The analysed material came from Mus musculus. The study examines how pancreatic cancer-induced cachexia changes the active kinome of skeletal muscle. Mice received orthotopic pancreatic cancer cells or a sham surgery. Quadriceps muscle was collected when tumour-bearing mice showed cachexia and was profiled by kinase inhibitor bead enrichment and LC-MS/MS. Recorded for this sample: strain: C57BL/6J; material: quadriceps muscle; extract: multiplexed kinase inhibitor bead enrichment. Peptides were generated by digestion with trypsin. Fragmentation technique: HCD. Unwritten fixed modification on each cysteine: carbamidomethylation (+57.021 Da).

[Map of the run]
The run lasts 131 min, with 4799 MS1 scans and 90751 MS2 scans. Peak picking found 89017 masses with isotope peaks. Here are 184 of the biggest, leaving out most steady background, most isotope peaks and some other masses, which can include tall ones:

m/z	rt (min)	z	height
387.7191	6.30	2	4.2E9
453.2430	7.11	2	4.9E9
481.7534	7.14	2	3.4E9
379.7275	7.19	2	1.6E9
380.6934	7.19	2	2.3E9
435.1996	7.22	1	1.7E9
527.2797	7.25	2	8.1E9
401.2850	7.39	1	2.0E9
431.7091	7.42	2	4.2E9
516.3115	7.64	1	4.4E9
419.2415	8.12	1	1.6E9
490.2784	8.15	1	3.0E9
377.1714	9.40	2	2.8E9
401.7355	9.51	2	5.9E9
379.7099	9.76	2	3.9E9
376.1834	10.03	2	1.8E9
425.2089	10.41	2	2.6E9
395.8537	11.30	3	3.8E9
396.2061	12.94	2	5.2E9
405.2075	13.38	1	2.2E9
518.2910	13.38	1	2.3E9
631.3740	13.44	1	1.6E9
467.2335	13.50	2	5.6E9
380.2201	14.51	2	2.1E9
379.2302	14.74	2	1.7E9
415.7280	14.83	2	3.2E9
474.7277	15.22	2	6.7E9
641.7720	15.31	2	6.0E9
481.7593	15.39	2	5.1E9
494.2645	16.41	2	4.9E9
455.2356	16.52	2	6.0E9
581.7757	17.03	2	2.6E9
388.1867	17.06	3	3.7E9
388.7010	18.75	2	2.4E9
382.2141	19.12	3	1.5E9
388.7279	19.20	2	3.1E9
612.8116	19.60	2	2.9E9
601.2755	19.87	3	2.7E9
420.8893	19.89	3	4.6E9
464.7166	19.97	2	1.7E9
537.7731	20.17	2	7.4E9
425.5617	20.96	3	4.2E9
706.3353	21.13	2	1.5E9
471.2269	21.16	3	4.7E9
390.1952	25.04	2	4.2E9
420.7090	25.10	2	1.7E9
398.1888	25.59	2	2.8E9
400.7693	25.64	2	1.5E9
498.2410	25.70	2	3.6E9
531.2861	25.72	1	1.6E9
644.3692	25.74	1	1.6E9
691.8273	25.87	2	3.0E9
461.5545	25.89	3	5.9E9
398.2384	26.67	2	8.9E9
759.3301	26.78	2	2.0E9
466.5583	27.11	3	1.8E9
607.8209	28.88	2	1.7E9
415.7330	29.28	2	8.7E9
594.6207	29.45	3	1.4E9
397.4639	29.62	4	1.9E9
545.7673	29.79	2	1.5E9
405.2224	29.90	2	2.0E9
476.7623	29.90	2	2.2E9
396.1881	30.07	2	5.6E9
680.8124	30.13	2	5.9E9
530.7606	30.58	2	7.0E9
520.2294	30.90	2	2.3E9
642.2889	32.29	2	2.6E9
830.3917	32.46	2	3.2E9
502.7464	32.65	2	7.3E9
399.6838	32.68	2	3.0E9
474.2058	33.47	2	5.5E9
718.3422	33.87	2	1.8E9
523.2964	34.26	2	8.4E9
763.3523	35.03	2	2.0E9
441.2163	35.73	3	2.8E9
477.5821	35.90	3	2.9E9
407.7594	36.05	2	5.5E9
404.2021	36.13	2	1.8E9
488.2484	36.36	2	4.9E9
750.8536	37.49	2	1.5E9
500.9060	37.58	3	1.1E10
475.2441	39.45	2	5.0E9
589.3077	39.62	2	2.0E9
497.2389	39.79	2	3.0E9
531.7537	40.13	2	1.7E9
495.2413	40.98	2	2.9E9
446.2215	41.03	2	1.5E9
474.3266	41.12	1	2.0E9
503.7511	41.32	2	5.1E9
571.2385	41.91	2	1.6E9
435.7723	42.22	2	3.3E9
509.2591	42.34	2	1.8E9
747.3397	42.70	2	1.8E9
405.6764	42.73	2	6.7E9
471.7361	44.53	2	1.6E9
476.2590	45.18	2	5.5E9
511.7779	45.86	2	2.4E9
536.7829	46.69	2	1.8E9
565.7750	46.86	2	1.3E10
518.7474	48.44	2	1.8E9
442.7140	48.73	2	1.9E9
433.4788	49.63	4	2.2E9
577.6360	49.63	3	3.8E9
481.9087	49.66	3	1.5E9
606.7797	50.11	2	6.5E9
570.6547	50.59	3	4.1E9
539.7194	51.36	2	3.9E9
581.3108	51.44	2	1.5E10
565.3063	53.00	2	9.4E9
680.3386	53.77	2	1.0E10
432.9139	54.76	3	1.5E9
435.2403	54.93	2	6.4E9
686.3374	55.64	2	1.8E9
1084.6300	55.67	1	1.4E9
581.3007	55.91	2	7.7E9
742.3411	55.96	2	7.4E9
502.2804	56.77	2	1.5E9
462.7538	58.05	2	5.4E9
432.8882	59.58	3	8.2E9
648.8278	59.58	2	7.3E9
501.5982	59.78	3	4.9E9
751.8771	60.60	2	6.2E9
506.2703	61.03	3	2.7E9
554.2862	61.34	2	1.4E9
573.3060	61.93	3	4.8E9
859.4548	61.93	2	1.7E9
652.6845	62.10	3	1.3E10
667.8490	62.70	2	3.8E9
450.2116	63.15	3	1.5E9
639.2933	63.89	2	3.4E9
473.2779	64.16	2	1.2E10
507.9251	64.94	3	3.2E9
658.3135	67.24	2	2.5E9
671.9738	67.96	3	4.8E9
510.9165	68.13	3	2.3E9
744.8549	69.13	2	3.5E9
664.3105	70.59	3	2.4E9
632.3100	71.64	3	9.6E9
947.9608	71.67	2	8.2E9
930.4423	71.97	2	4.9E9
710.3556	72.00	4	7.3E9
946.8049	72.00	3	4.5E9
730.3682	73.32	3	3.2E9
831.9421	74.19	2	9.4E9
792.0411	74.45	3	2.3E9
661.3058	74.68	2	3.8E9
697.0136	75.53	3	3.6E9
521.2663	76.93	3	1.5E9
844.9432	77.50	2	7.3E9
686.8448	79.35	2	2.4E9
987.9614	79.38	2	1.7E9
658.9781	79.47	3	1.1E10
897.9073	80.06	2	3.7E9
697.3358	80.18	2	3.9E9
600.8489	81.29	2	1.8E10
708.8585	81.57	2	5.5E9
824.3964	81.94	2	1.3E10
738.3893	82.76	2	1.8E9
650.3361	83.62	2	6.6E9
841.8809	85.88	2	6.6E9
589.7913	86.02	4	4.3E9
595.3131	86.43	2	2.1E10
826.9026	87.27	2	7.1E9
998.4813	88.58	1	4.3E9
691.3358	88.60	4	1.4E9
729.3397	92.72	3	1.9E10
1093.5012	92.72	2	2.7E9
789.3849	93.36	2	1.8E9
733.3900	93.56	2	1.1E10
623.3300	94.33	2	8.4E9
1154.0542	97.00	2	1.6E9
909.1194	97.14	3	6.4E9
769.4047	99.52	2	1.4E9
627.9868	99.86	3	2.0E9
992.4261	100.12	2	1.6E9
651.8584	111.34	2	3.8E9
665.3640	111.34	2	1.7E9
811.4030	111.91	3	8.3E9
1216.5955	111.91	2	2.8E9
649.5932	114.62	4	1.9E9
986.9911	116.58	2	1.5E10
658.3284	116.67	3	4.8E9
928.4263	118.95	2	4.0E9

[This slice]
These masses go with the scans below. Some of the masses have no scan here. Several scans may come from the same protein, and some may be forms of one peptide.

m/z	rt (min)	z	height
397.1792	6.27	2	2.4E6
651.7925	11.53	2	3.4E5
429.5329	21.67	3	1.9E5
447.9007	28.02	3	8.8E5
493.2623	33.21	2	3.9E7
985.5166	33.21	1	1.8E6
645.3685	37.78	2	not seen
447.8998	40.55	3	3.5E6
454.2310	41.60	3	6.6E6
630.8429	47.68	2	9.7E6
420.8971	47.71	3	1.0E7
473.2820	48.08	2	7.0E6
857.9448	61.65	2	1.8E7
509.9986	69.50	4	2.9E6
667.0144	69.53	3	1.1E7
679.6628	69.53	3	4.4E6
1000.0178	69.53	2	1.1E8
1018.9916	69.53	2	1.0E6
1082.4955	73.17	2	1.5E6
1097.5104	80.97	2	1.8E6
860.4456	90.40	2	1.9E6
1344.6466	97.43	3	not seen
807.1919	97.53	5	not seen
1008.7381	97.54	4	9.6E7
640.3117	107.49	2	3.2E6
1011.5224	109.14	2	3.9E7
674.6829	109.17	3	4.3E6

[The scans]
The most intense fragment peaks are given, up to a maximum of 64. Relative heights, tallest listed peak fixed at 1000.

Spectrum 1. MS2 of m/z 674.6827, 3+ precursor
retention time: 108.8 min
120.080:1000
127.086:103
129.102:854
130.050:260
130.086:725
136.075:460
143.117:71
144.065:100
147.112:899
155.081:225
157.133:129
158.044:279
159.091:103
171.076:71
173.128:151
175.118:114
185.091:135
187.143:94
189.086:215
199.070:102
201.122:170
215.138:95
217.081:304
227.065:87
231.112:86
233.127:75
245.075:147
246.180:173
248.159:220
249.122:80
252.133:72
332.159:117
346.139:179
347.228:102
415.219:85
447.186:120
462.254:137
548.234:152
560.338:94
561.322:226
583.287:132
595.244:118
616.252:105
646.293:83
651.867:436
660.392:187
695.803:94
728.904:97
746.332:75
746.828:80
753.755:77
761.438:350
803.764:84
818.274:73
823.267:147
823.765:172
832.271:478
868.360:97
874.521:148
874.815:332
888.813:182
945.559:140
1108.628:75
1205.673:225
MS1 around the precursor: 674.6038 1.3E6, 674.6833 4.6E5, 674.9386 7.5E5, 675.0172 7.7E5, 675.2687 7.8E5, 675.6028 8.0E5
Suggested sequence: DTFTTPGPPYALTVVDVTK
Chance of being right: 99%
From: Titin (Ttn, A2ASS6)
Fragment ions: F immonium = 120.080, internal-PG-CO = 127.086, y(1)-H2O = 129.102, y(1)-NH3 = 130.086, Y immonium = 136.075, y(1) = 147.112, internal-PG = 155.081, internal-TV-CO = 173.128, internal-LT-CO = 187.143, a(2) = 189.086, b(2)-H2O = 199.070, internal-TV = 201.122, internal-LT = 215.138, b(2) = 217.081, internal-TF-H2O = 231.112, y(2) = 248.159, internal-TF = 249.122, internal-PGP = 252.133, internal-PYA = 332.159, b(3)-H2O = 346.139, y(3) = 347.228, internal-TVVD = 415.219, b(4)-H2O = 447.186, y(4) = 462.254, b(5)-H2O = 548.234, y(5) = 561.322, internal-PGPPYA = 583.287, y(12)++ = 651.867, y(6) = 660.392, y(14)++ = 728.904, y(7) = 761.438, y(8) = 874.521, y(9) = 945.559, y(10) = 1108.628, y(11) = 1205.673

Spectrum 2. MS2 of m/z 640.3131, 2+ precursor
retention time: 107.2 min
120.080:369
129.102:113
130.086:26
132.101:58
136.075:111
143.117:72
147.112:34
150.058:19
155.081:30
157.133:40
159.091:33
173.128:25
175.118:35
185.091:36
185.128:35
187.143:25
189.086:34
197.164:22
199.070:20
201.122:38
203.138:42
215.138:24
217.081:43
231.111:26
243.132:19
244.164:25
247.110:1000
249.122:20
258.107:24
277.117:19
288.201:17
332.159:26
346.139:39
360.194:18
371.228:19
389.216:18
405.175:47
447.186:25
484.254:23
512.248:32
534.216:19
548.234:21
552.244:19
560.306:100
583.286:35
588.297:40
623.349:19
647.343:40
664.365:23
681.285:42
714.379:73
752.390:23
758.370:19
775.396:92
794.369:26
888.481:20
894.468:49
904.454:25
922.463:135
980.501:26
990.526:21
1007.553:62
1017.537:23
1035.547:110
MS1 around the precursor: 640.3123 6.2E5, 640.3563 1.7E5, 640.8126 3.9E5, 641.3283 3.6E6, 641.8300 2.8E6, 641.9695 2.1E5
Compared with scan 1, this peptide measures about 742.41 Da lighter. Recurring here: scan 1's b(2). Moved by the same mass: scan 1's y(8) to 132.101 (y(1) here), y(9) to 203.138 (y(2) here).
Suggested sequence: DTFTTPGPPYAL
Chance of being right: 85%
Next best: anything else, 15%
From: Titin (Ttn, A2ASS6)
Fragment ions: F immonium = 120.080, y(1) = 132.101, Y immonium = 136.075, y(2)-H2O = 185.128, a(2) = 189.086, b(2)-H2O = 199.070, y(2) = 203.138, b(2) = 217.081, internal-PYA = 332.159, b(3)-H2O = 346.139, b(4)-H2O = 447.186, internal-PGPPY = 512.248, b(5)-H2O = 548.234, y(5) = 560.306, internal-PGPPYA = 583.286, y(7) = 714.379

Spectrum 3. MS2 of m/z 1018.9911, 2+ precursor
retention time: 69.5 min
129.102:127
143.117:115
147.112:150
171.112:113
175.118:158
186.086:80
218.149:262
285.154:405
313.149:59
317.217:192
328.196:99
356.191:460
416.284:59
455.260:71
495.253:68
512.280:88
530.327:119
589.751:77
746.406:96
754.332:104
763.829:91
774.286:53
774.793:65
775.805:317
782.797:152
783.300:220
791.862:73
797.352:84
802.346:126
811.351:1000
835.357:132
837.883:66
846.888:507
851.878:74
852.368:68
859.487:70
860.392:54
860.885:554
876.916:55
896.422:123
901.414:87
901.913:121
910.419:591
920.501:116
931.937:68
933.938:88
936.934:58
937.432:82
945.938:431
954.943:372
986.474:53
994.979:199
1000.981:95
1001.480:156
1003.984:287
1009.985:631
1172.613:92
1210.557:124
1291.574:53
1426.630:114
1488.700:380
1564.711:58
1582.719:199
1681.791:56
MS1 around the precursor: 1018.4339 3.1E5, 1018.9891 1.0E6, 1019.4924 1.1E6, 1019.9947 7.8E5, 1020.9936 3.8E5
Suggested sequence: AVNAVGVSEPSEISENVVAK plus a calcium ion in place of two protons (+37.947 Da), site not determined
Chance of being right: 90%
From: Titin (Ttn, A2ASS6)
Fragment ions: y(1)-H2O = 129.102, a(2) = 143.117, y(1) = 147.112, b(2) = 171.112, y(2) = 218.149, b(3) = 285.154, y(3) = 317.217, a(4) = 328.196, b(4) = 356.191, y(4) = 416.284, b(5) = 455.260, b(6)-NH3 = 495.253, b(6) = 512.280, y(5) = 530.327, y(7) = 746.406, y(15)++ = 791.862, y(8) = 859.487, y(17)++ = 876.916, y(18)++ = 933.938, prec-H2O++ = 1009.985, y(11) = 1172.613, b(13) = 1291.574, y(13) = 1426.630, y(15)-H2O = 1564.711, y(15) = 1582.719, y(16) = 1681.791

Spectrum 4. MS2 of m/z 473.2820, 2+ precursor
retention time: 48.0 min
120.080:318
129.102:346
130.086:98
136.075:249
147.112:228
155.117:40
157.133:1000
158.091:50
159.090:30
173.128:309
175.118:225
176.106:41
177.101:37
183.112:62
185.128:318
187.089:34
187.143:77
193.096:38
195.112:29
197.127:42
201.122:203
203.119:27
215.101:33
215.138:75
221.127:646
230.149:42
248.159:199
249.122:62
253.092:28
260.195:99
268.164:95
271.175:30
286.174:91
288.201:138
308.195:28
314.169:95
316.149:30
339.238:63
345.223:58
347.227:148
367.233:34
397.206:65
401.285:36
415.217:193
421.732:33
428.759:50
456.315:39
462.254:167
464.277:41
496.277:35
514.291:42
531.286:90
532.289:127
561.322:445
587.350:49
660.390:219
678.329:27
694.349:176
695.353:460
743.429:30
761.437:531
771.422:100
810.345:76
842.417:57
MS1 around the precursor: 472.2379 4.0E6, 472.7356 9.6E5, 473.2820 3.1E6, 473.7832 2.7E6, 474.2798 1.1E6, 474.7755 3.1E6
Compared with scan 1, the neutral mass is about 1076.48 Da lighter. The peaks in common include scan 1's y(1), y(2), y(3), y(4), y(5), y(6) and y(7).
Suggested sequence: ALTVVDVTK
Chance of being right: 99%
From: Titin (Ttn, A2ASS6)
Fragment ions: y(1)-H2O = 129.102, y(1)-NH3 = 130.086, y(1) = 147.112, a(2) = 157.133, internal-TV-CO = 173.128, internal-TV-H2O = 183.112, b(2) = 185.128, internal-LT-CO = 187.143, internal-LT-H2O = 197.127, internal-TV = 201.122, internal-VD = 215.101, internal-LT = 215.138, y(2)-H2O = 230.149, y(2) = 248.159, b(3)-H2O = 268.164, b(3) = 286.174, internal-VVD = 314.169, internal-DVT = 316.149, y(3) = 347.227, b(4)-H2O = 367.233, internal-TVVD = 415.217, y(8)-H2O++ = 428.759, y(4) = 462.254, prec-H2O++ = 464.277, y(5) = 561.322, y(6) = 660.390, y(7)-H2O = 743.429, y(7) = 761.437

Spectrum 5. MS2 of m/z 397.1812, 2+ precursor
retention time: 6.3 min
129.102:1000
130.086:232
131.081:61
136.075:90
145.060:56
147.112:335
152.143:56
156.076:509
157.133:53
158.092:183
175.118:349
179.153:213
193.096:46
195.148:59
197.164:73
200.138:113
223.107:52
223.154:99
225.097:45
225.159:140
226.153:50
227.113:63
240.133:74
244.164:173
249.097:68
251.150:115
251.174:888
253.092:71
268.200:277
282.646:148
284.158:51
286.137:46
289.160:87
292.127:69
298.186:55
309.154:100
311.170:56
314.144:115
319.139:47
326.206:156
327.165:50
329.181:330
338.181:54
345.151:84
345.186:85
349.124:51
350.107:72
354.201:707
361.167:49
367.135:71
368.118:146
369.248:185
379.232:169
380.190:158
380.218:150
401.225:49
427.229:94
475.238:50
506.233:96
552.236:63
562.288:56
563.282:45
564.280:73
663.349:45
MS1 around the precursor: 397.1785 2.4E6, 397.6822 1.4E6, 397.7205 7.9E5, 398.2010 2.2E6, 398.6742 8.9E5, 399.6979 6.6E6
Suggested sequence: NDHISAH
Chance of being right: 80%
Next best: anything else, 20%
From: Titin (Ttn, A2ASS6), if the peptide is right
Fragment ions: y(1) = 156.076, y(2) = 227.113, y(5)++ = 282.646, y(3) = 314.144, b(3)-H2O = 349.124, b(3)-NH3 = 350.107, b(3) = 367.135, y(4) = 427.229

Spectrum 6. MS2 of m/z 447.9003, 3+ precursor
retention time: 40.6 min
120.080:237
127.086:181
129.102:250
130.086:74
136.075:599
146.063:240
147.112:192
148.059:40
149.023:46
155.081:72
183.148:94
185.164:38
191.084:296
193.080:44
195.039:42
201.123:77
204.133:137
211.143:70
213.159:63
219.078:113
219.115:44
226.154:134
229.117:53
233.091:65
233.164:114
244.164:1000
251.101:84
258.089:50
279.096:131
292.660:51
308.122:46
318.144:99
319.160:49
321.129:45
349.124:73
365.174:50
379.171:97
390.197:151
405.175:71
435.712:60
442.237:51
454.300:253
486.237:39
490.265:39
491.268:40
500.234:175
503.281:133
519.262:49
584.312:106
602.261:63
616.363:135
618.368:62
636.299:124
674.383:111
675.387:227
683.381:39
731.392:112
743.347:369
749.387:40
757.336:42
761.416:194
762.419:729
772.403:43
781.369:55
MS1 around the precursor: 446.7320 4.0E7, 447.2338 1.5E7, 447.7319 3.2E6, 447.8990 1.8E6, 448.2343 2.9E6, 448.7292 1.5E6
Suggested sequence: ND[Dehydrated]HISAHLEVPK
Chance of being right: 85%
Next best: anything else, 15%
From: Titin (Ttn, A2ASS6)
Fragment ions: y(1)-H2O = 129.102, y(1)-NH3 = 130.086, y(1) = 147.112, b(2)-NH3 = 195.039, y(2)-H2O = 226.154, y(2) = 244.164, a(3) = 321.129, b(3) = 349.124, b(7)++ = 379.171, b(8)++ = 435.712, b(9)++ = 500.234, b(6)-H2O = 602.261, b(7) = 757.336

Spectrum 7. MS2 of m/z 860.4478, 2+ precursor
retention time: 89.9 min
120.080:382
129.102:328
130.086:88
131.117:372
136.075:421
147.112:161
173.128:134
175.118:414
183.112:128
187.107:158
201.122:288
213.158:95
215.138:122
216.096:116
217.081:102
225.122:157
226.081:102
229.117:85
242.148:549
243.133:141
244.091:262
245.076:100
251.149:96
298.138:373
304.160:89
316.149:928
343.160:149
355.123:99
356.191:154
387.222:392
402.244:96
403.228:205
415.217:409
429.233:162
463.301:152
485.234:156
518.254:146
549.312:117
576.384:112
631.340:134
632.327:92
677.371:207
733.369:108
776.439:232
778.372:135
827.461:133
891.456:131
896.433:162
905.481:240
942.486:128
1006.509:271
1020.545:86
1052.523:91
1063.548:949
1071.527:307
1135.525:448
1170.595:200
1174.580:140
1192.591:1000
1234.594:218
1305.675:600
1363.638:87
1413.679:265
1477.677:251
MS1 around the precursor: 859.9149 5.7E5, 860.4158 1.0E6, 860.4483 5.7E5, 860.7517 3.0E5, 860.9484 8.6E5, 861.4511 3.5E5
Suggested sequence: VTDVIEGTEVQFQVR
Chance of being right: 99%
From: Titin (Ttn, A2ASS6)
Fragment ions: F immonium = 120.080, a(2) = 173.128, y(1) = 175.118, b(2)-H2O = 183.112, b(2) = 201.122, internal-VI = 213.158, internal-IE-CO = 215.138, internal-TD = 217.081, internal-IE-H2O = 225.122, internal-EV = 229.117, internal-IE = 243.133, b(3)-H2O = 298.138, b(3) = 316.149, a(4) = 387.222, y(3) = 402.244, b(4) = 415.217, internal-TDVI = 429.233, y(4) = 549.312, y(5) = 677.371, y(6) = 776.439, y(7) = 905.481, y(9) = 1063.548, y(10)-H2O = 1174.580, y(10) = 1192.591, y(11) = 1305.675

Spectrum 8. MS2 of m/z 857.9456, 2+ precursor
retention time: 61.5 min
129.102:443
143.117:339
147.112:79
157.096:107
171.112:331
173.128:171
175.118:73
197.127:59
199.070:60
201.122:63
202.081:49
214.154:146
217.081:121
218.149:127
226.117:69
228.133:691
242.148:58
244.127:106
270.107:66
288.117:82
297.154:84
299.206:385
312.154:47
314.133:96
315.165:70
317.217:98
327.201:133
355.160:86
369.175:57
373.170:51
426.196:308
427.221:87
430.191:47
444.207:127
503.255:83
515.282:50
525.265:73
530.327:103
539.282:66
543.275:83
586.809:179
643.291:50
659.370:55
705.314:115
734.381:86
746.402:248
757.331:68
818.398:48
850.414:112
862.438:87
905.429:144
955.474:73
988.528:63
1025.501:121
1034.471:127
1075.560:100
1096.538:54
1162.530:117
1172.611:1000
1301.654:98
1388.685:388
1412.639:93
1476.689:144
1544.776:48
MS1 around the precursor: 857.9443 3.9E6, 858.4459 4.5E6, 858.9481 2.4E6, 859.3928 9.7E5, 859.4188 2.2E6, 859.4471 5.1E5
Against scan 3, this peptide measures about 322.09 Da lighter. The peaks in common include that scan's b(2), y(1), y(2), y(3), y(5), y(7) and y(11).
Suggested sequence: AVGVSEPSEISENVVAK
Chance of being right: 99%
From: Titin (Ttn, A2ASS6)
Fragment ions: y(1)-H2O = 129.102, a(2) = 143.117, y(1) = 147.112, internal-VG = 157.096, b(2) = 171.112, internal-SE-H2O = 199.070, y(2)-NH3 = 201.122, internal-SE = 217.081, y(2) = 218.149, internal-GVS-H2O = 226.117, b(3) = 228.133, internal-GVS = 244.127, y(3)-H2O = 299.206, internal-SEP = 314.133, y(3) = 317.217, b(4) = 327.201, internal-GVSE = 373.170, internal-SENV = 430.191, internal-ISEN = 444.207, a(6) = 515.282, b(6)-H2O = 525.265, y(5) = 530.327, b(6) = 543.275, y(11)++ = 586.809, internal-PSEISE = 643.291, y(6) = 659.370, y(7) = 746.402, y(9) = 988.528, y(10) = 1075.560, y(11) = 1172.611, y(12) = 1301.654, y(13) = 1388.685, y(15) = 1544.776

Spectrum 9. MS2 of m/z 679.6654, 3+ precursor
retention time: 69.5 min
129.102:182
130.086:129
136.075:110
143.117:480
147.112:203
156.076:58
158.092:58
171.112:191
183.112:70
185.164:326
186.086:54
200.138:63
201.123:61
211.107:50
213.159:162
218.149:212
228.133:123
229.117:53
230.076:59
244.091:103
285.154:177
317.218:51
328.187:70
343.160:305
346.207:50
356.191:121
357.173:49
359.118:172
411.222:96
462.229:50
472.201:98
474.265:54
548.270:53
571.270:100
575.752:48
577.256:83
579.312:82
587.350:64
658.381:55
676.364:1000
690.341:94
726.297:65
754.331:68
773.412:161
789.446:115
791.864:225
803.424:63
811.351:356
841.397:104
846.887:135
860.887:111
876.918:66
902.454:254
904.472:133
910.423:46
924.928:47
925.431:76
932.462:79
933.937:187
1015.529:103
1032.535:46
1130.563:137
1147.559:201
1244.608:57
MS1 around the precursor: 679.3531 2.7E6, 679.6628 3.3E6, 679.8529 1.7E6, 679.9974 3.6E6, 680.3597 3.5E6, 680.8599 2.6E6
Suggested sequence: AVNAVGVSEPSEISENVVAK and a potassium ion in place of a proton (+37.956 Da), position not fixed by the fragments
Chance of being right: 40%
Next best: anything else, 60%
From: Titin (Ttn, A2ASS6), if the peptide is right
Fragment ions: y(1)-H2O = 129.102, y(1)-NH3 = 130.086, a(2) = 143.117, y(1) = 147.112, b(2) = 171.112, y(2)-H2O = 200.138, y(2)-NH3 = 201.123, y(2) = 218.149, internal-AVG = 228.133, b(3) = 285.154, y(3) = 317.218, internal-ENV = 343.160, b(4) = 356.191, y(15)++ = 791.864, y(16)++ = 841.397, y(17)++ = 876.918, y(18)-H2O++ = 924.928, y(18)-NH3++ = 925.431, y(18)++ = 933.937

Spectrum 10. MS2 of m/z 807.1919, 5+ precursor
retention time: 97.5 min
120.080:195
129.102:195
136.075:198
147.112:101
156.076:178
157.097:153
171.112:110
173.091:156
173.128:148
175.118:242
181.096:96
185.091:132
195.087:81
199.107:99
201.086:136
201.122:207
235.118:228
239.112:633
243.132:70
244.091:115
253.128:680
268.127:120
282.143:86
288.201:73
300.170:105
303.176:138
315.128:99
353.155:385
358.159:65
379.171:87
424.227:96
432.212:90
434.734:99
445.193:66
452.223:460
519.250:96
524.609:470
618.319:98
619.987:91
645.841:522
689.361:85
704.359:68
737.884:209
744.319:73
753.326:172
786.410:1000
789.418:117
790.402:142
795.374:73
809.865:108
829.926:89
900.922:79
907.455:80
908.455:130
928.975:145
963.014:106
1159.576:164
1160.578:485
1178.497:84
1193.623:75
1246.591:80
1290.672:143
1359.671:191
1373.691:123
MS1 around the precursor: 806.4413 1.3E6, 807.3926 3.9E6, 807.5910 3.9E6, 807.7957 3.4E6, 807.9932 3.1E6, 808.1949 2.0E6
Suggested sequence: AENEAGVGHPSEPTEILSIEDPTSPPSPPLDLHVTDAGR
Chance of being right: 90%
From: Titin (Ttn, A2ASS6)
Fragment ions: a(2) = 173.091, y(1) = 175.118, b(2) = 201.086, internal-DAG = 244.091, internal-SPP = 282.143, y(3) = 303.176, b(3) = 315.128, internal-IED = 358.159, internal-GHPS = 379.171, y(8)++ = 434.734, internal-SIED = 445.193, y(5) = 519.250, y(15)+++ = 524.609, y(6) = 618.319, y(12)++ = 645.841, y(13)++ = 689.361, y(14)++ = 737.884, b(15)-H2O++ = 744.319, b(15)++ = 753.326, y(15)++ = 786.410, b(16)++ = 809.865, y(16)++ = 829.926, b(18)-H2O++ = 900.922, y(18)++ = 928.975, b(12) = 1178.497, y(11) = 1193.623, y(12) = 1290.672

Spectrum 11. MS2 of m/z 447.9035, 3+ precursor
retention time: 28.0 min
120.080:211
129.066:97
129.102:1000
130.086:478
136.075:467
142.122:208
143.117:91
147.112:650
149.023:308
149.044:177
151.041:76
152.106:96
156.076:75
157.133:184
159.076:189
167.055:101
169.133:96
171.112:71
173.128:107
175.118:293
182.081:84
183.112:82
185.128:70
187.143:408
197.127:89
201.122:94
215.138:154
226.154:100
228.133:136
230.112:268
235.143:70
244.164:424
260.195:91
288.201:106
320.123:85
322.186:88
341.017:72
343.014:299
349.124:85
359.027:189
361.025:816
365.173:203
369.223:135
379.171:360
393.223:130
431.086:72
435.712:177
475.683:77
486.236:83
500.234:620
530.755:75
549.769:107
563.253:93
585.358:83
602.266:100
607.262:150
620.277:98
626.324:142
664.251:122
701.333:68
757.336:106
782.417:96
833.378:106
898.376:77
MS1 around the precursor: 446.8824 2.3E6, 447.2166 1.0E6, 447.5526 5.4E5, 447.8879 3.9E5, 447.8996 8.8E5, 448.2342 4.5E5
The same precursor as scan 6, but 13 min earlier. The peaks in common include scan 6's b(3), b(7), b(7)++, b(8)++, b(9)++, y(1) and y(2).
Suggested sequence: ND[Dehydrated]HISAHLEVPK
Chance of being right: 75%
Next best: NDHIS[Dehydrated]AHLEVPK, 10%; anything else, 15%
From: Titin (Ttn, A2ASS6)
Fragment ions (first sequence): y(1)-H2O = 129.102, y(1)-NH3 = 130.086, y(1) = 147.112, y(2)-H2O = 226.154, y(2) = 244.164, internal-AHL = 322.186, b(3) = 349.124, b(7)++ = 379.171, b(8)++ = 435.712, b(9)++ = 500.234, b(10)++ = 549.769, y(5) = 585.358, b(6)-H2O = 602.266, b(6) = 620.277, b(7) = 757.336

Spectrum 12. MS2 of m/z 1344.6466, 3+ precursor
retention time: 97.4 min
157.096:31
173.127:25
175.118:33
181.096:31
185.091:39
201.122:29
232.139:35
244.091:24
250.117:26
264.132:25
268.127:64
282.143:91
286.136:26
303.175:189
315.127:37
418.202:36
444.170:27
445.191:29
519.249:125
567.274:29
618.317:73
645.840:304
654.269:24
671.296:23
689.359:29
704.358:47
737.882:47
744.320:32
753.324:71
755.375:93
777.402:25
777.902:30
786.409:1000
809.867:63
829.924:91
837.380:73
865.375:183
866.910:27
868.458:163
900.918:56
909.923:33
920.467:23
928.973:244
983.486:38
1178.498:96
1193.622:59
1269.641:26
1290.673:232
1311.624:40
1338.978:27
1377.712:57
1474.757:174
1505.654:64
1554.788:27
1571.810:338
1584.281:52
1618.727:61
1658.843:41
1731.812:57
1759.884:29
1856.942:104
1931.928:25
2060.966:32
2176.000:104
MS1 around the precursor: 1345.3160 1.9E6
The same neutral mass as scan 10, in a different charge state and at about the same time. Shared peaks include that scan's y(11), y(12), y(12)++, y(13)++, y(14)++, y(15)++, y(16)++ and y(18)++.
Suggested sequence: AENEAGVGHPSEPTEILSIEDPTSPPSPPLDLHVTDAGR
Chance of being right: 99%
From: Titin (Ttn, A2ASS6)
Fragment ions: internal-GV = 157.096, internal-LS-CO = 173.127, y(1) = 175.118, internal-PS = 185.091, internal-LS = 201.122, y(2) = 232.139, internal-EN = 244.091, internal-SPP-H2O = 264.132, internal-PTS-H2O = 268.127, internal-SPP = 282.143, internal-PTS = 286.136, y(3) = 303.175, b(3) = 315.127, y(4) = 418.202, b(4) = 444.170, internal-SIED = 445.191, y(5) = 519.249, internal-PTSPPS = 567.274, y(6) = 618.317, y(12)++ = 645.840, b(7)-NH3 = 654.269, b(7) = 671.296, y(13)++ = 689.359, y(14)++ = 737.882, b(15)-H2O++ = 744.320, b(15)++ = 753.324, y(7) = 755.375, y(15)-H2O++ = 777.402, y(15)-NH3++ = 777.902, y(15)++ = 786.409, b(16)++ = 809.867, y(16)++ = 829.924, a(9) = 837.380, b(9) = 865.375, y(8) = 868.458, b(18)-H2O++ = 900.918, b(18)++ = 909.923, y(18)-NH3++ = 920.467, y(18)++ = 928.973, y(9) = 983.486, b(12) = 1178.498, y(11) = 1193.622, y(12) = 1290.673, prec-NH3+++ = 1338.978, y(13) = 1377.712, y(14) = 1474.757, b(15) = 1505.654, y(15)-NH3 = 1554.788, y(15) = 1571.810, y(30)++ = 1584.281, b(16) = 1618.727, y(16) = 1658.843, b(17) = 1731.812, y(17) = 1759.884, y(18) = 1856.942, b(19) = 1931.928, b(20) = 2060.966, b(21) = 2176.000

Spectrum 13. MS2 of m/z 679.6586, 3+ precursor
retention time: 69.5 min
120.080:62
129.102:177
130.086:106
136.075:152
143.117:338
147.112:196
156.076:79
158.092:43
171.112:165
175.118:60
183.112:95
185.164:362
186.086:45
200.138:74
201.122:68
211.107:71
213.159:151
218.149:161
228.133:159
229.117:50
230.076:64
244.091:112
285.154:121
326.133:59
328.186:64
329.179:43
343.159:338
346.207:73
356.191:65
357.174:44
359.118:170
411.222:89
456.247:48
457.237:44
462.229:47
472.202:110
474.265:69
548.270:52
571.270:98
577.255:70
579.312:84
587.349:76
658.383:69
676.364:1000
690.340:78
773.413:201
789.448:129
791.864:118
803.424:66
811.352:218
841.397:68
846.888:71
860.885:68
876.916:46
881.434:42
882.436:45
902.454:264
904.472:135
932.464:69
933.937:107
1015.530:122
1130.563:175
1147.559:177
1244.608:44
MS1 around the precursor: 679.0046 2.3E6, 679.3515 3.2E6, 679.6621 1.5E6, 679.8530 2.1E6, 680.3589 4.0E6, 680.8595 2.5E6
Suggested sequence: AVNAVGVSEPSEISENVVAK with a calcium ion in place of two protons (+37.947 Da) (unlocalised)
Chance of being right: 40%
Next best: anything else, 60%
From: Titin (Ttn, A2ASS6), if the peptide is right
Fragment ions: y(1)-H2O = 129.102, y(1)-NH3 = 130.086, a(2) = 143.117, y(1) = 147.112, b(2) = 171.112, y(2)-H2O = 200.138, y(2)-NH3 = 201.122, y(2) = 218.149, b(3) = 285.154, b(4) = 356.191, y(15)++ = 791.864, y(16)++ = 841.397, y(17)++ = 876.916, y(18)++ = 933.937

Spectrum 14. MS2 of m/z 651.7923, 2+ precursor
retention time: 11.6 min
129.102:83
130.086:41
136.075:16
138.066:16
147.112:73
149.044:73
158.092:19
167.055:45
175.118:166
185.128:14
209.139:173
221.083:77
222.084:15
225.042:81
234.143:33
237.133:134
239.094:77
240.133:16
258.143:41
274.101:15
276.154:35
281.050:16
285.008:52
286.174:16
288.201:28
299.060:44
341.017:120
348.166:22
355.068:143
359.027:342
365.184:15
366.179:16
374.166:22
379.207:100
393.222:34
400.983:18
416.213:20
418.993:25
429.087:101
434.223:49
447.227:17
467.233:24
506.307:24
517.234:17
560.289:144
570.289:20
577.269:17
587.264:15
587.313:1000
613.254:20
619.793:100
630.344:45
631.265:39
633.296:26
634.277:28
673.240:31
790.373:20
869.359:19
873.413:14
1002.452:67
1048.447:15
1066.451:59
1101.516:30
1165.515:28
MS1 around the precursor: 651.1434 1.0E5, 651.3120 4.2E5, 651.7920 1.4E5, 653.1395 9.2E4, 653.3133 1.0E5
Suggested sequence: HVEM[Oxidation]CPVGTEK
Chance of being right: 99%
From: Titin (Ttn, A2ASS6)
Fragment ions: y(1)-H2O = 129.102, y(1)-NH3 = 130.086, y(1) = 147.112, a(2) = 209.139, b(2) = 237.133, y(2)-H2O = 258.143, y(2) = 276.154, b(3)-H2O = 348.166, b(3) = 366.179, y(4)-H2O = 416.213, y(4) = 434.223, prec-CH4SO++ = 619.793, y(6) = 630.344, b(5) = 673.240, y(7) = 790.373, b(7) = 869.359, y(8)-CH4SO = 873.413, y(9)-CH4SO = 1002.452, y(9)-H2O = 1048.447, y(9) = 1066.451, y(10)-CH4SO = 1101.516, y(10) = 1165.515

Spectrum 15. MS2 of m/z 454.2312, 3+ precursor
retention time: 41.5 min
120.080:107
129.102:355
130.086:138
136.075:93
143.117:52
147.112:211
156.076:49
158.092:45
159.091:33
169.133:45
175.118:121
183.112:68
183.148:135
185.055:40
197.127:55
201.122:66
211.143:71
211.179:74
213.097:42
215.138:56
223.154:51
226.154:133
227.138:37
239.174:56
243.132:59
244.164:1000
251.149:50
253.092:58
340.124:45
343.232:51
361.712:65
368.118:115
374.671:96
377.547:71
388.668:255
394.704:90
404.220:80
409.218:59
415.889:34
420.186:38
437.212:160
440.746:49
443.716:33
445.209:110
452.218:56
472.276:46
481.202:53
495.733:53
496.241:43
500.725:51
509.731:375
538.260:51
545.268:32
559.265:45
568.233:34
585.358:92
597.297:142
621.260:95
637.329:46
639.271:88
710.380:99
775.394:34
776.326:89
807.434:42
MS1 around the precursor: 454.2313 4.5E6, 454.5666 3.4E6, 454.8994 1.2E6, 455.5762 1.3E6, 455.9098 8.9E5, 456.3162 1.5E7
Against scan 6, this peptide measures about 18.99 Da heavier. Recurring here: scan 6's y(1) and y(2). Shifted by that mass, divided by the ion's charge: that scan's b(3) to 368.118, b(7) to 776.326, b(7)++ to 388.668, b(8)++ to 445.209, b(9)++ to 509.731.
Suggested sequence: N[Deamidated]DHISAHLEVPK
Chance of being right: 98%
From: Titin (Ttn, A2ASS6)
Fragment ions: y(1)-H2O = 129.102, y(1)-NH3 = 130.086, y(1) = 147.112, internal-VP-CO = 169.133, internal-IS-H2O = 183.112, internal-VP = 197.127, internal-IS = 201.122, internal-LE-CO = 215.138, internal-HI-CO = 223.154, y(2)-H2O = 226.154, y(2)-NH3 = 227.138, internal-LE = 243.132, y(2) = 244.164, internal-HI = 251.149, internal-DH = 253.092, a(3) = 340.124, y(3) = 343.232, y(6)++ = 361.712, b(3) = 368.118, y(10)+++ = 377.547, b(7)++ = 388.668, internal-HISA = 409.218, y(11)+++ = 415.889, y(8)++ = 440.746, b(8)++ = 445.209, y(4) = 472.276, b(4) = 481.202, b(9)-H2O++ = 500.725, b(9)++ = 509.731, b(10)++ = 559.265, b(5) = 568.233, y(5) = 585.358, b(6)-H2O = 621.260, b(6) = 639.271, b(7) = 776.326

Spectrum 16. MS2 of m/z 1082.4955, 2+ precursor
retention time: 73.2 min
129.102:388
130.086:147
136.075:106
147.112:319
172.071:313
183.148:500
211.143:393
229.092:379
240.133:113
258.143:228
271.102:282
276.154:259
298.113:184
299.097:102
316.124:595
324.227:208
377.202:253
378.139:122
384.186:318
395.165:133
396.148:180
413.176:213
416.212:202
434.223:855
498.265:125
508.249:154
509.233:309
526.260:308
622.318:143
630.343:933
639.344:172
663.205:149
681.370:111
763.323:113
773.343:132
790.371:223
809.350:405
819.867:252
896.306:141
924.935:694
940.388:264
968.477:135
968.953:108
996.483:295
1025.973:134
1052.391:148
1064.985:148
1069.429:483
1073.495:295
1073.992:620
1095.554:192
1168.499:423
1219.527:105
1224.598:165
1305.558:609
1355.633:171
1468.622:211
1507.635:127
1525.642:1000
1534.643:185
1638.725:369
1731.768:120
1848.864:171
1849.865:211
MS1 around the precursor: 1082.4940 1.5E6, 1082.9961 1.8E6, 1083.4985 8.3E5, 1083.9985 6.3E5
Suggested sequence: NGGSPIIGYHVEM[Oxidation]CPVGTEK picked at isotope +3
Chance of being right: 90%
From: Titin (Ttn, A2ASS6)
Fragment ions: y(1)-H2O = 129.102, y(1)-NH3 = 130.086, Y immonium = 136.075, y(1) = 147.112, b(2) = 172.071, internal-PI-CO = 183.148, internal-PI = 211.143, b(3) = 229.092, y(2)-H2O = 258.143, y(2) = 276.154, b(4)-H2O = 298.113, b(4)-NH3 = 299.097, b(4) = 316.124, internal-PII = 324.227, y(3) = 377.202, b(5)-H2O = 395.165, b(5)-NH3 = 396.148, b(5) = 413.176, y(4)-H2O = 416.212, y(4) = 434.223, a(6) = 498.265, b(6)-H2O = 508.249, b(6)-NH3 = 509.233, b(6) = 526.260, b(7)-NH3 = 622.318, y(6) = 630.343, b(7) = 639.344, internal-PIIGYH = 681.370, y(7)-NH3 = 773.343, y(7) = 790.371, b(10) = 996.483, b(11) = 1095.554, b(12) = 1224.598

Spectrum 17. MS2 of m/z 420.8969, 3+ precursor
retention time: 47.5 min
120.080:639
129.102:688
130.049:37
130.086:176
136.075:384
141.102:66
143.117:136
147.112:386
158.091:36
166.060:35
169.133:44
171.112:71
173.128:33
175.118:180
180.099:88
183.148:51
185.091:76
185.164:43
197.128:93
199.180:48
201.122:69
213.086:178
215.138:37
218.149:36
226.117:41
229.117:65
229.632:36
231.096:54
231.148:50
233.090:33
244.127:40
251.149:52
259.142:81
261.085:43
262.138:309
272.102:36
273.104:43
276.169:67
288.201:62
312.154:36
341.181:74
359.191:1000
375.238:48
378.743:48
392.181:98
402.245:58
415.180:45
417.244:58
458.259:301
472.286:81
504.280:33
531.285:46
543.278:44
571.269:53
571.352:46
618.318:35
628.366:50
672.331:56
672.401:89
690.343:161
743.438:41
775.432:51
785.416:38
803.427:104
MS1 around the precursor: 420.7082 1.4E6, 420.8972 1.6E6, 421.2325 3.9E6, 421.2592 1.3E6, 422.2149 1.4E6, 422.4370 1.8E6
Suggested sequence: FKVEEGIVPDK
Chance of being right: 99%
From: Titin (Ttn, A2ASS6)
Fragment ions: F immonium = 120.080, y(1)-H2O = 129.102, y(1)-NH3 = 130.086, internal-GI-CO = 143.117, y(1) = 147.112, internal-VP-CO = 169.133, internal-GI = 171.112, y(3)++ = 180.099, internal-PD-CO = 185.091, internal-VP = 197.128, internal-VE-CO = 201.122, internal-PD = 213.086, internal-VE = 229.117, y(4)++ = 229.632, y(2)-H2O = 244.127, b(2)-NH3 = 259.142, y(2) = 262.138, b(2) = 276.169, internal-VPD = 312.154, y(3)-H2O = 341.181, y(3) = 359.191, b(3) = 375.238, internal-VEEG = 415.180, y(4) = 458.259, b(4) = 504.280, y(6) = 628.366, b(6)-H2O = 672.331, b(6) = 690.343, a(7) = 775.432, b(7)-H2O = 785.416, b(7) = 803.427

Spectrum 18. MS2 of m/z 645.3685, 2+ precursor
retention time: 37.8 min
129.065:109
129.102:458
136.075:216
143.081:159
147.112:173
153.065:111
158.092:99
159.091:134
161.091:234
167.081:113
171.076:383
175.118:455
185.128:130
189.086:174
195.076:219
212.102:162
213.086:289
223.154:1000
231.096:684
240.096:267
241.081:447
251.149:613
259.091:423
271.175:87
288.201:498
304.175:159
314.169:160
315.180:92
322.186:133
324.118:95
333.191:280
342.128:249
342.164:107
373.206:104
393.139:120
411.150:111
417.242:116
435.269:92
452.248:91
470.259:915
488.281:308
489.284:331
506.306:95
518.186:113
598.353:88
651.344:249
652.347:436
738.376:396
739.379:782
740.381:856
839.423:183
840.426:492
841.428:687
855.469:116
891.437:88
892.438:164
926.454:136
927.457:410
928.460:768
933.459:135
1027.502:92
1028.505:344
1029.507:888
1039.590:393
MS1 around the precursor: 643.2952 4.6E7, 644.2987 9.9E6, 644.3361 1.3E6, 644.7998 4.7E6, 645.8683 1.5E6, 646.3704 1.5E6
Suggested sequence: HIAIAWKPPEK
Chance of being right: 99%
From: Titin (Ttn, A2ASS6)
Fragment ions: y(1)-H2O = 129.102, y(1) = 147.112, W immonium = 159.091, a(2) = 223.154, b(2) = 251.149, b(3)-H2O = 304.175, b(3) = 322.186, y(3) = 373.206, b(4) = 435.269, y(4)-H2O = 452.248, y(4) = 470.259, b(5) = 506.306, y(5) = 598.353, y(7) = 855.469, y(9) = 1039.590

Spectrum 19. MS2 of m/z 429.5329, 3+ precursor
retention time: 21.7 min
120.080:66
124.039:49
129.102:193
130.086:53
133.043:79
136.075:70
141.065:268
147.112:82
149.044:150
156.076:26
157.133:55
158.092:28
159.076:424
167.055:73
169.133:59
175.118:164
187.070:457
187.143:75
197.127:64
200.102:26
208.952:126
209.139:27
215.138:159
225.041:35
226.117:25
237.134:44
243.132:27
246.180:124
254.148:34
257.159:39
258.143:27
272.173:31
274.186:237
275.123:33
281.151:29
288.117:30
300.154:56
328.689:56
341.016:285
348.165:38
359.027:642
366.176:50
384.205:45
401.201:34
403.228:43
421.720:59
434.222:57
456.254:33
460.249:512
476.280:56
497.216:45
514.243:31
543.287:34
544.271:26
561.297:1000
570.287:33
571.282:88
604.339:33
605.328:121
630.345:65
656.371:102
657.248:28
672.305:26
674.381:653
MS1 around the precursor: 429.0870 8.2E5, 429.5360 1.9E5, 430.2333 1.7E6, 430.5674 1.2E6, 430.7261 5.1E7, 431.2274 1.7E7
Against scan 14, this peptide measures about 15.99 Da lighter. Recurring here: that scan's b(2), b(3), y(1), y(4) and y(6). Shifted by that mass: that scan's b(5) to 657.248.
Suggested sequence: HVEMCPVGTEK
Chance of being right: 80%
Next best: anything else, 20%
From: Titin (Ttn, A2ASS6), if the peptide is right
Fragment ions: y(1)-H2O = 129.102, y(1)-NH3 = 130.086, C(cam) immonium = 133.043, y(1) = 147.112, a(2) = 209.139, b(2) = 237.134, y(2)-H2O = 258.143, b(3)-H2O = 348.165, b(3) = 366.176, y(4) = 434.222, b(4) = 497.216, y(6) = 630.345, b(5) = 657.248

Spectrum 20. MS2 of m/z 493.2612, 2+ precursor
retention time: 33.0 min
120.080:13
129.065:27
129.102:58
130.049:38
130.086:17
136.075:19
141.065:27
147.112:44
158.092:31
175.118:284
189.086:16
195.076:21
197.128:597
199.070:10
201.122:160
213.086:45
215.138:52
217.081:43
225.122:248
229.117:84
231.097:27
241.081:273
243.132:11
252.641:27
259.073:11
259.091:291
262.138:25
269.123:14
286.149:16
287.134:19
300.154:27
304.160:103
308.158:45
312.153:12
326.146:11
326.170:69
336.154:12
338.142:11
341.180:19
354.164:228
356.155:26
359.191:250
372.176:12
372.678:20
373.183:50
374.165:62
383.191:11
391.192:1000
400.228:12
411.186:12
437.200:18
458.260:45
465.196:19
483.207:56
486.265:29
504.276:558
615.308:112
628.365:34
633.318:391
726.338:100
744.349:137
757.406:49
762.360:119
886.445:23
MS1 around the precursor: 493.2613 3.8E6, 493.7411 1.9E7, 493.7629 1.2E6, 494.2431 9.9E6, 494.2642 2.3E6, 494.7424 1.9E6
Compared with scan 17, the neutral mass is about 275.16 Da lighter. Shared peaks include scan 17's y(1), y(2), y(3), y(4) and y(6). Moved by the same mass: that scan's b(4) to 229.117 (b(2) here).
Suggested sequence: VEEGIVPDK
Chance of being right: 90%
From: Titin (Ttn, A2ASS6)
Fragment ions: y(1)-H2O = 129.102, y(1)-NH3 = 130.086, y(1) = 147.112, a(2) = 201.122, b(2) = 229.117, y(2) = 262.138, y(3)-H2O = 341.180, y(3) = 359.191, y(4) = 458.260, y(6) = 628.365, y(7) = 757.406, y(8) = 886.445

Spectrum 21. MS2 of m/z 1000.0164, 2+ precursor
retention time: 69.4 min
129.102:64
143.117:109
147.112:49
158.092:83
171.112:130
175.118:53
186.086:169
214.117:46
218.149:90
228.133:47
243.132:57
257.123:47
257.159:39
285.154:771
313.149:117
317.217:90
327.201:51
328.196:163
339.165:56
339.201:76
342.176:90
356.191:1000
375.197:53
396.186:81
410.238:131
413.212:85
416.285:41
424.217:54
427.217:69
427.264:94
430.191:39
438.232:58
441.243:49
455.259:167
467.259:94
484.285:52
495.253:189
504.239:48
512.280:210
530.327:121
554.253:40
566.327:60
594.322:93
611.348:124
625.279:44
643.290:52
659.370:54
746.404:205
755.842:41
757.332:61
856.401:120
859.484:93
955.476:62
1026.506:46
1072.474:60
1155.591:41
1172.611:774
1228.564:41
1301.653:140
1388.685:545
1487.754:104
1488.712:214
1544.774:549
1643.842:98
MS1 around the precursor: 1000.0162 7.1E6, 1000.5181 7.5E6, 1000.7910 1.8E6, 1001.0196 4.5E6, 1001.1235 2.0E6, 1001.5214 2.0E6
Relative to scan 3, this peptide measures about 37.95 Da lighter. The peaks in common include scan 3's y(1), y(2), y(3), y(4), y(5), y(7), y(8) and y(11). Moved by the same mass: scan 3's y(13) to 1388.685, y(15) to 1544.774, y(16) to 1643.842.
Suggested sequence: AVNAVGVSEPSEISENVVAK
Chance of being right: 99%
From: Titin (Ttn, A2ASS6)
Fragment ions: y(1)-H2O = 129.102, a(2) = 143.117, y(1) = 147.112, internal-NA-CO = 158.092, b(2) = 171.112, internal-NA = 186.086, internal-VN = 214.117, y(2) = 218.149, internal-AVG = 228.133, internal-EI = 243.132, a(3) = 257.159, b(3) = 285.154, y(3) = 317.217, internal-AVGV = 327.201, a(4) = 328.196, b(4)-NH3 = 339.165, internal-NAVG = 342.176, b(4) = 356.191, y(4) = 416.285, internal-PSEI = 427.217, a(5) = 427.264, internal-SENV = 430.191, b(5)-NH3 = 438.232, b(5) = 455.259, a(6) = 484.285, b(6)-NH3 = 495.253, b(6) = 512.280, y(5) = 530.327, b(7)-NH3 = 594.322, b(7) = 611.348, internal-PSEISE = 643.290, y(6) = 659.370, y(7) = 746.404, y(8) = 859.484, y(11)-NH3 = 1155.591, y(11) = 1172.611, y(12) = 1301.653, y(13) = 1388.685, y(14) = 1487.754, y(15) = 1544.774, y(16) = 1643.842

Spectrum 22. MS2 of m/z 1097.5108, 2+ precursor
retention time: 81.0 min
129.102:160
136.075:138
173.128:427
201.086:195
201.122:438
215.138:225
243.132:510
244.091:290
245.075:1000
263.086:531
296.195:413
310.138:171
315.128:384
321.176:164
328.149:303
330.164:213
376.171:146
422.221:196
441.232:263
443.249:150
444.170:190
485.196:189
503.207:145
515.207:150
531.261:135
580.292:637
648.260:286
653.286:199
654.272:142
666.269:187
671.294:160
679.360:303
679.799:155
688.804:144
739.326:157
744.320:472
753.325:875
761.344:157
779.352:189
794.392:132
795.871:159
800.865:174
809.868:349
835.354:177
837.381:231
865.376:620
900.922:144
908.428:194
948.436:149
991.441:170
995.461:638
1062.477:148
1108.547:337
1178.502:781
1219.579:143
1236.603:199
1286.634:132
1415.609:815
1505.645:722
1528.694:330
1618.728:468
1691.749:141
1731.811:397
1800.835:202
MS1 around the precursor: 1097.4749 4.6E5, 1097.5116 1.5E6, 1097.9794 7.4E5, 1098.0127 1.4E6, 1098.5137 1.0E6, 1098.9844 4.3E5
Relative to scan 12, the neutral mass is about 1837.91 Da lighter. Shared peaks include that scan's b(7), b(9), b(12), b(15), b(15)++, b(16), b(16)++ and b(17).
Suggested sequence: AENEAGVGHPSEPTEILSIED
Chance of being right: 99%
From: Titin (Ttn, A2ASS6)
Fragment ions: internal-LS-CO = 173.128, b(2) = 201.086, internal-LS = 201.122, internal-EI-CO = 215.138, internal-EI = 243.132, internal-EN = 244.091, y(2)-H2O = 245.075, y(2) = 263.086, internal-EPT-H2O = 310.138, b(3) = 315.128, internal-EPT = 328.149, internal-SIE = 330.164, y(3) = 376.171, internal-PTEI = 441.232, internal-EILS = 443.249, b(4) = 444.170, b(5) = 515.207, b(7)-H2O = 653.286, b(7)-NH3 = 654.272, b(7) = 671.294, b(14)-H2O++ = 679.799, b(14)++ = 688.804, b(15)-H2O++ = 744.320, b(15)++ = 753.325, b(16)-H2O++ = 800.865, b(16)++ = 809.868, a(9) = 837.381, b(9) = 865.376, b(18)-H2O++ = 900.922, b(12) = 1178.502, b(15) = 1505.645, b(16) = 1618.728, b(17) = 1731.811, b(18)-H2O = 1800.835

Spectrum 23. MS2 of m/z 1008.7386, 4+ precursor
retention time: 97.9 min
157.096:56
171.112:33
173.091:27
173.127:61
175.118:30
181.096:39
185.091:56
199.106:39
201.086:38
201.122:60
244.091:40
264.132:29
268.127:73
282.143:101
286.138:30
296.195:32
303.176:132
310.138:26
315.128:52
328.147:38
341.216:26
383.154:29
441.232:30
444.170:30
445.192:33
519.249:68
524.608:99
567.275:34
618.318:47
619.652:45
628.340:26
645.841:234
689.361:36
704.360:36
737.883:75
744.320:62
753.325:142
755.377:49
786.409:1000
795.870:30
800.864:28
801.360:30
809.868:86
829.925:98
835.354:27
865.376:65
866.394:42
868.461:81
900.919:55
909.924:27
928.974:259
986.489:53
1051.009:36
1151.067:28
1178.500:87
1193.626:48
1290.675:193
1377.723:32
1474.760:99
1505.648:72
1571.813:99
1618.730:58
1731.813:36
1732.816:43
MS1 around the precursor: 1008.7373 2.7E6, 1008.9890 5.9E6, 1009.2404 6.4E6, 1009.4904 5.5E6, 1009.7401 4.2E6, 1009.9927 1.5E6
The same neutral mass as scan 10, in a different charge state and at about the same time. The peaks in common include scan 10's y(12), y(12)++, y(13)++, y(14)++, y(15)++, y(15)+++, y(16)++ and y(18)++.
Suggested sequence: AENEAGVGHPSEPTEILSIEDPTSPPSPPLDLHVTDAGR
Chance of being right: 99%
From: Titin (Ttn, A2ASS6)
Fragment ions: internal-GV = 157.096, internal-PT-CO = 171.112, a(2) = 173.091, internal-LS-CO = 173.127, y(1) = 175.118, internal-PT-H2O = 181.096, internal-PS = 185.091, internal-PT = 199.106, b(2) = 201.086, internal-LS = 201.122, internal-EN = 244.091, internal-SPP-H2O = 264.132, internal-PTS-H2O = 268.127, internal-SPP = 282.143, internal-PTS = 286.138, y(3) = 303.176, internal-EPT-H2O = 310.138, b(3) = 315.128, internal-EPT = 328.147, internal-PTEI = 441.232, b(4) = 444.170, internal-SIED = 445.192, y(5) = 519.249, y(15)+++ = 524.608, internal-PTSPPS = 567.275, y(6) = 618.318, y(18)+++ = 619.652, y(12)++ = 645.841, y(13)++ = 689.361, y(14)++ = 737.883, b(15)-H2O++ = 744.320, b(15)++ = 753.325, y(7) = 755.377, y(15)++ = 786.409, b(16)-H2O++ = 800.864, b(16)-NH3++ = 801.360, b(16)++ = 809.868, y(16)++ = 829.925, b(9) = 865.376, y(8) = 868.461, b(18)-H2O++ = 900.919, b(18)++ = 909.924, y(18)++ = 928.974, y(19)++ = 986.489, y(20)++ = 1051.009, y(22)++ = 1151.067, b(12) = 1178.500, y(11) = 1193.626, y(12) = 1290.675, y(14) = 1474.760, b(15) = 1505.648, y(15) = 1571.813, b(16) = 1618.730, b(17) = 1731.813, b(17) isotope = 1732.816

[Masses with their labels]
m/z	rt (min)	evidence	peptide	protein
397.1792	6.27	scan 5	NDHISAH (uncertain)	Ttn, if the peptide is right
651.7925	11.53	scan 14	HVEM[Oxidation]CPVGTEK	Ttn
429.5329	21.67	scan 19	HVEMCPVGTEK (uncertain)	Ttn, if the peptide is right
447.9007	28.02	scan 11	ND[Dehydrated]HISAHLEVPK (site uncertain)	Ttn
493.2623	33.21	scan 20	VEEGIVPDK	Ttn
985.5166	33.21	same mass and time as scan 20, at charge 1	VEEGIVPDK	Ttn
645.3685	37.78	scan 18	HIAIAWKPPEK	Ttn
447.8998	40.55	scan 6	ND[Dehydrated]HISAHLEVPK	Ttn
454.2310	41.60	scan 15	N[Deamidated]DHISAHLEVPK	Ttn
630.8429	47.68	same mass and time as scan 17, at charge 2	FKVEEGIVPDK	Ttn
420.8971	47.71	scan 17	FKVEEGIVPDK	Ttn
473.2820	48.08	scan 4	ALTVVDVTK	Ttn
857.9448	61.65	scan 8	AVGVSEPSEISENVVAK	Ttn
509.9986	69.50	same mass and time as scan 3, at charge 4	AVNAVGVSEPSEISENVVAK and a calcium ion in place of two protons (+37.947 Da), position not fixed by the fragments	Ttn
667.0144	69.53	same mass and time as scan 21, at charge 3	AVNAVGVSEPSEISENVVAK	Ttn
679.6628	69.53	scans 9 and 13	AVNAVGVSEPSEISENVVAK, carrying a calcium ion in place of two protons (+37.947 Da) at an undetermined site (only a guess)	Ttn, if the peptide is right
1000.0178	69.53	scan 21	AVNAVGVSEPSEISENVVAK	Ttn
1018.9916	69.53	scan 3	AVNAVGVSEPSEISENVVAK with a calcium ion in place of two protons (+37.947 Da); the site is not settled	Ttn
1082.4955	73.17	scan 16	NGGSPIIGYHVEM[Oxidation]CPVGTEK picked at isotope +3	Ttn
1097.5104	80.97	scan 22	AENEAGVGHPSEPTEILSIED	Ttn
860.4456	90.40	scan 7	VTDVIEGTEVQFQVR	Ttn
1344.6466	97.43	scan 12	AENEAGVGHPSEPTEILSIEDPTSPPSPPLDLHVTDAGR	Ttn
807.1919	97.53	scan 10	AENEAGVGHPSEPTEILSIEDPTSPPSPPLDLHVTDAGR	Ttn
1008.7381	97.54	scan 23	AENEAGVGHPSEPTEILSIEDPTSPPSPPLDLHVTDAGR	Ttn
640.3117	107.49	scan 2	DTFTTPGPPYAL	Ttn
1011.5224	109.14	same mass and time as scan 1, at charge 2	DTFTTPGPPYALTVVDVTK	Ttn
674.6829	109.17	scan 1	DTFTTPGPPYALTVVDVTK	Ttn

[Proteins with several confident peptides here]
- Scans 1, 2, 3, 4, 6, 7, 8, 10, 11, 12, 14, 15, 16, 17, 18, 20, 21, 22 and 23: 14 peptides of Titin (Ttn, A2ASS6). These scans cover residues 15968-15986, 16034-16087, 16089-16119, 16133-16143, 16151-16170 and 16226-16237 of its 35213 residues. Scans 5, 9, 13 and 19 may belong here too.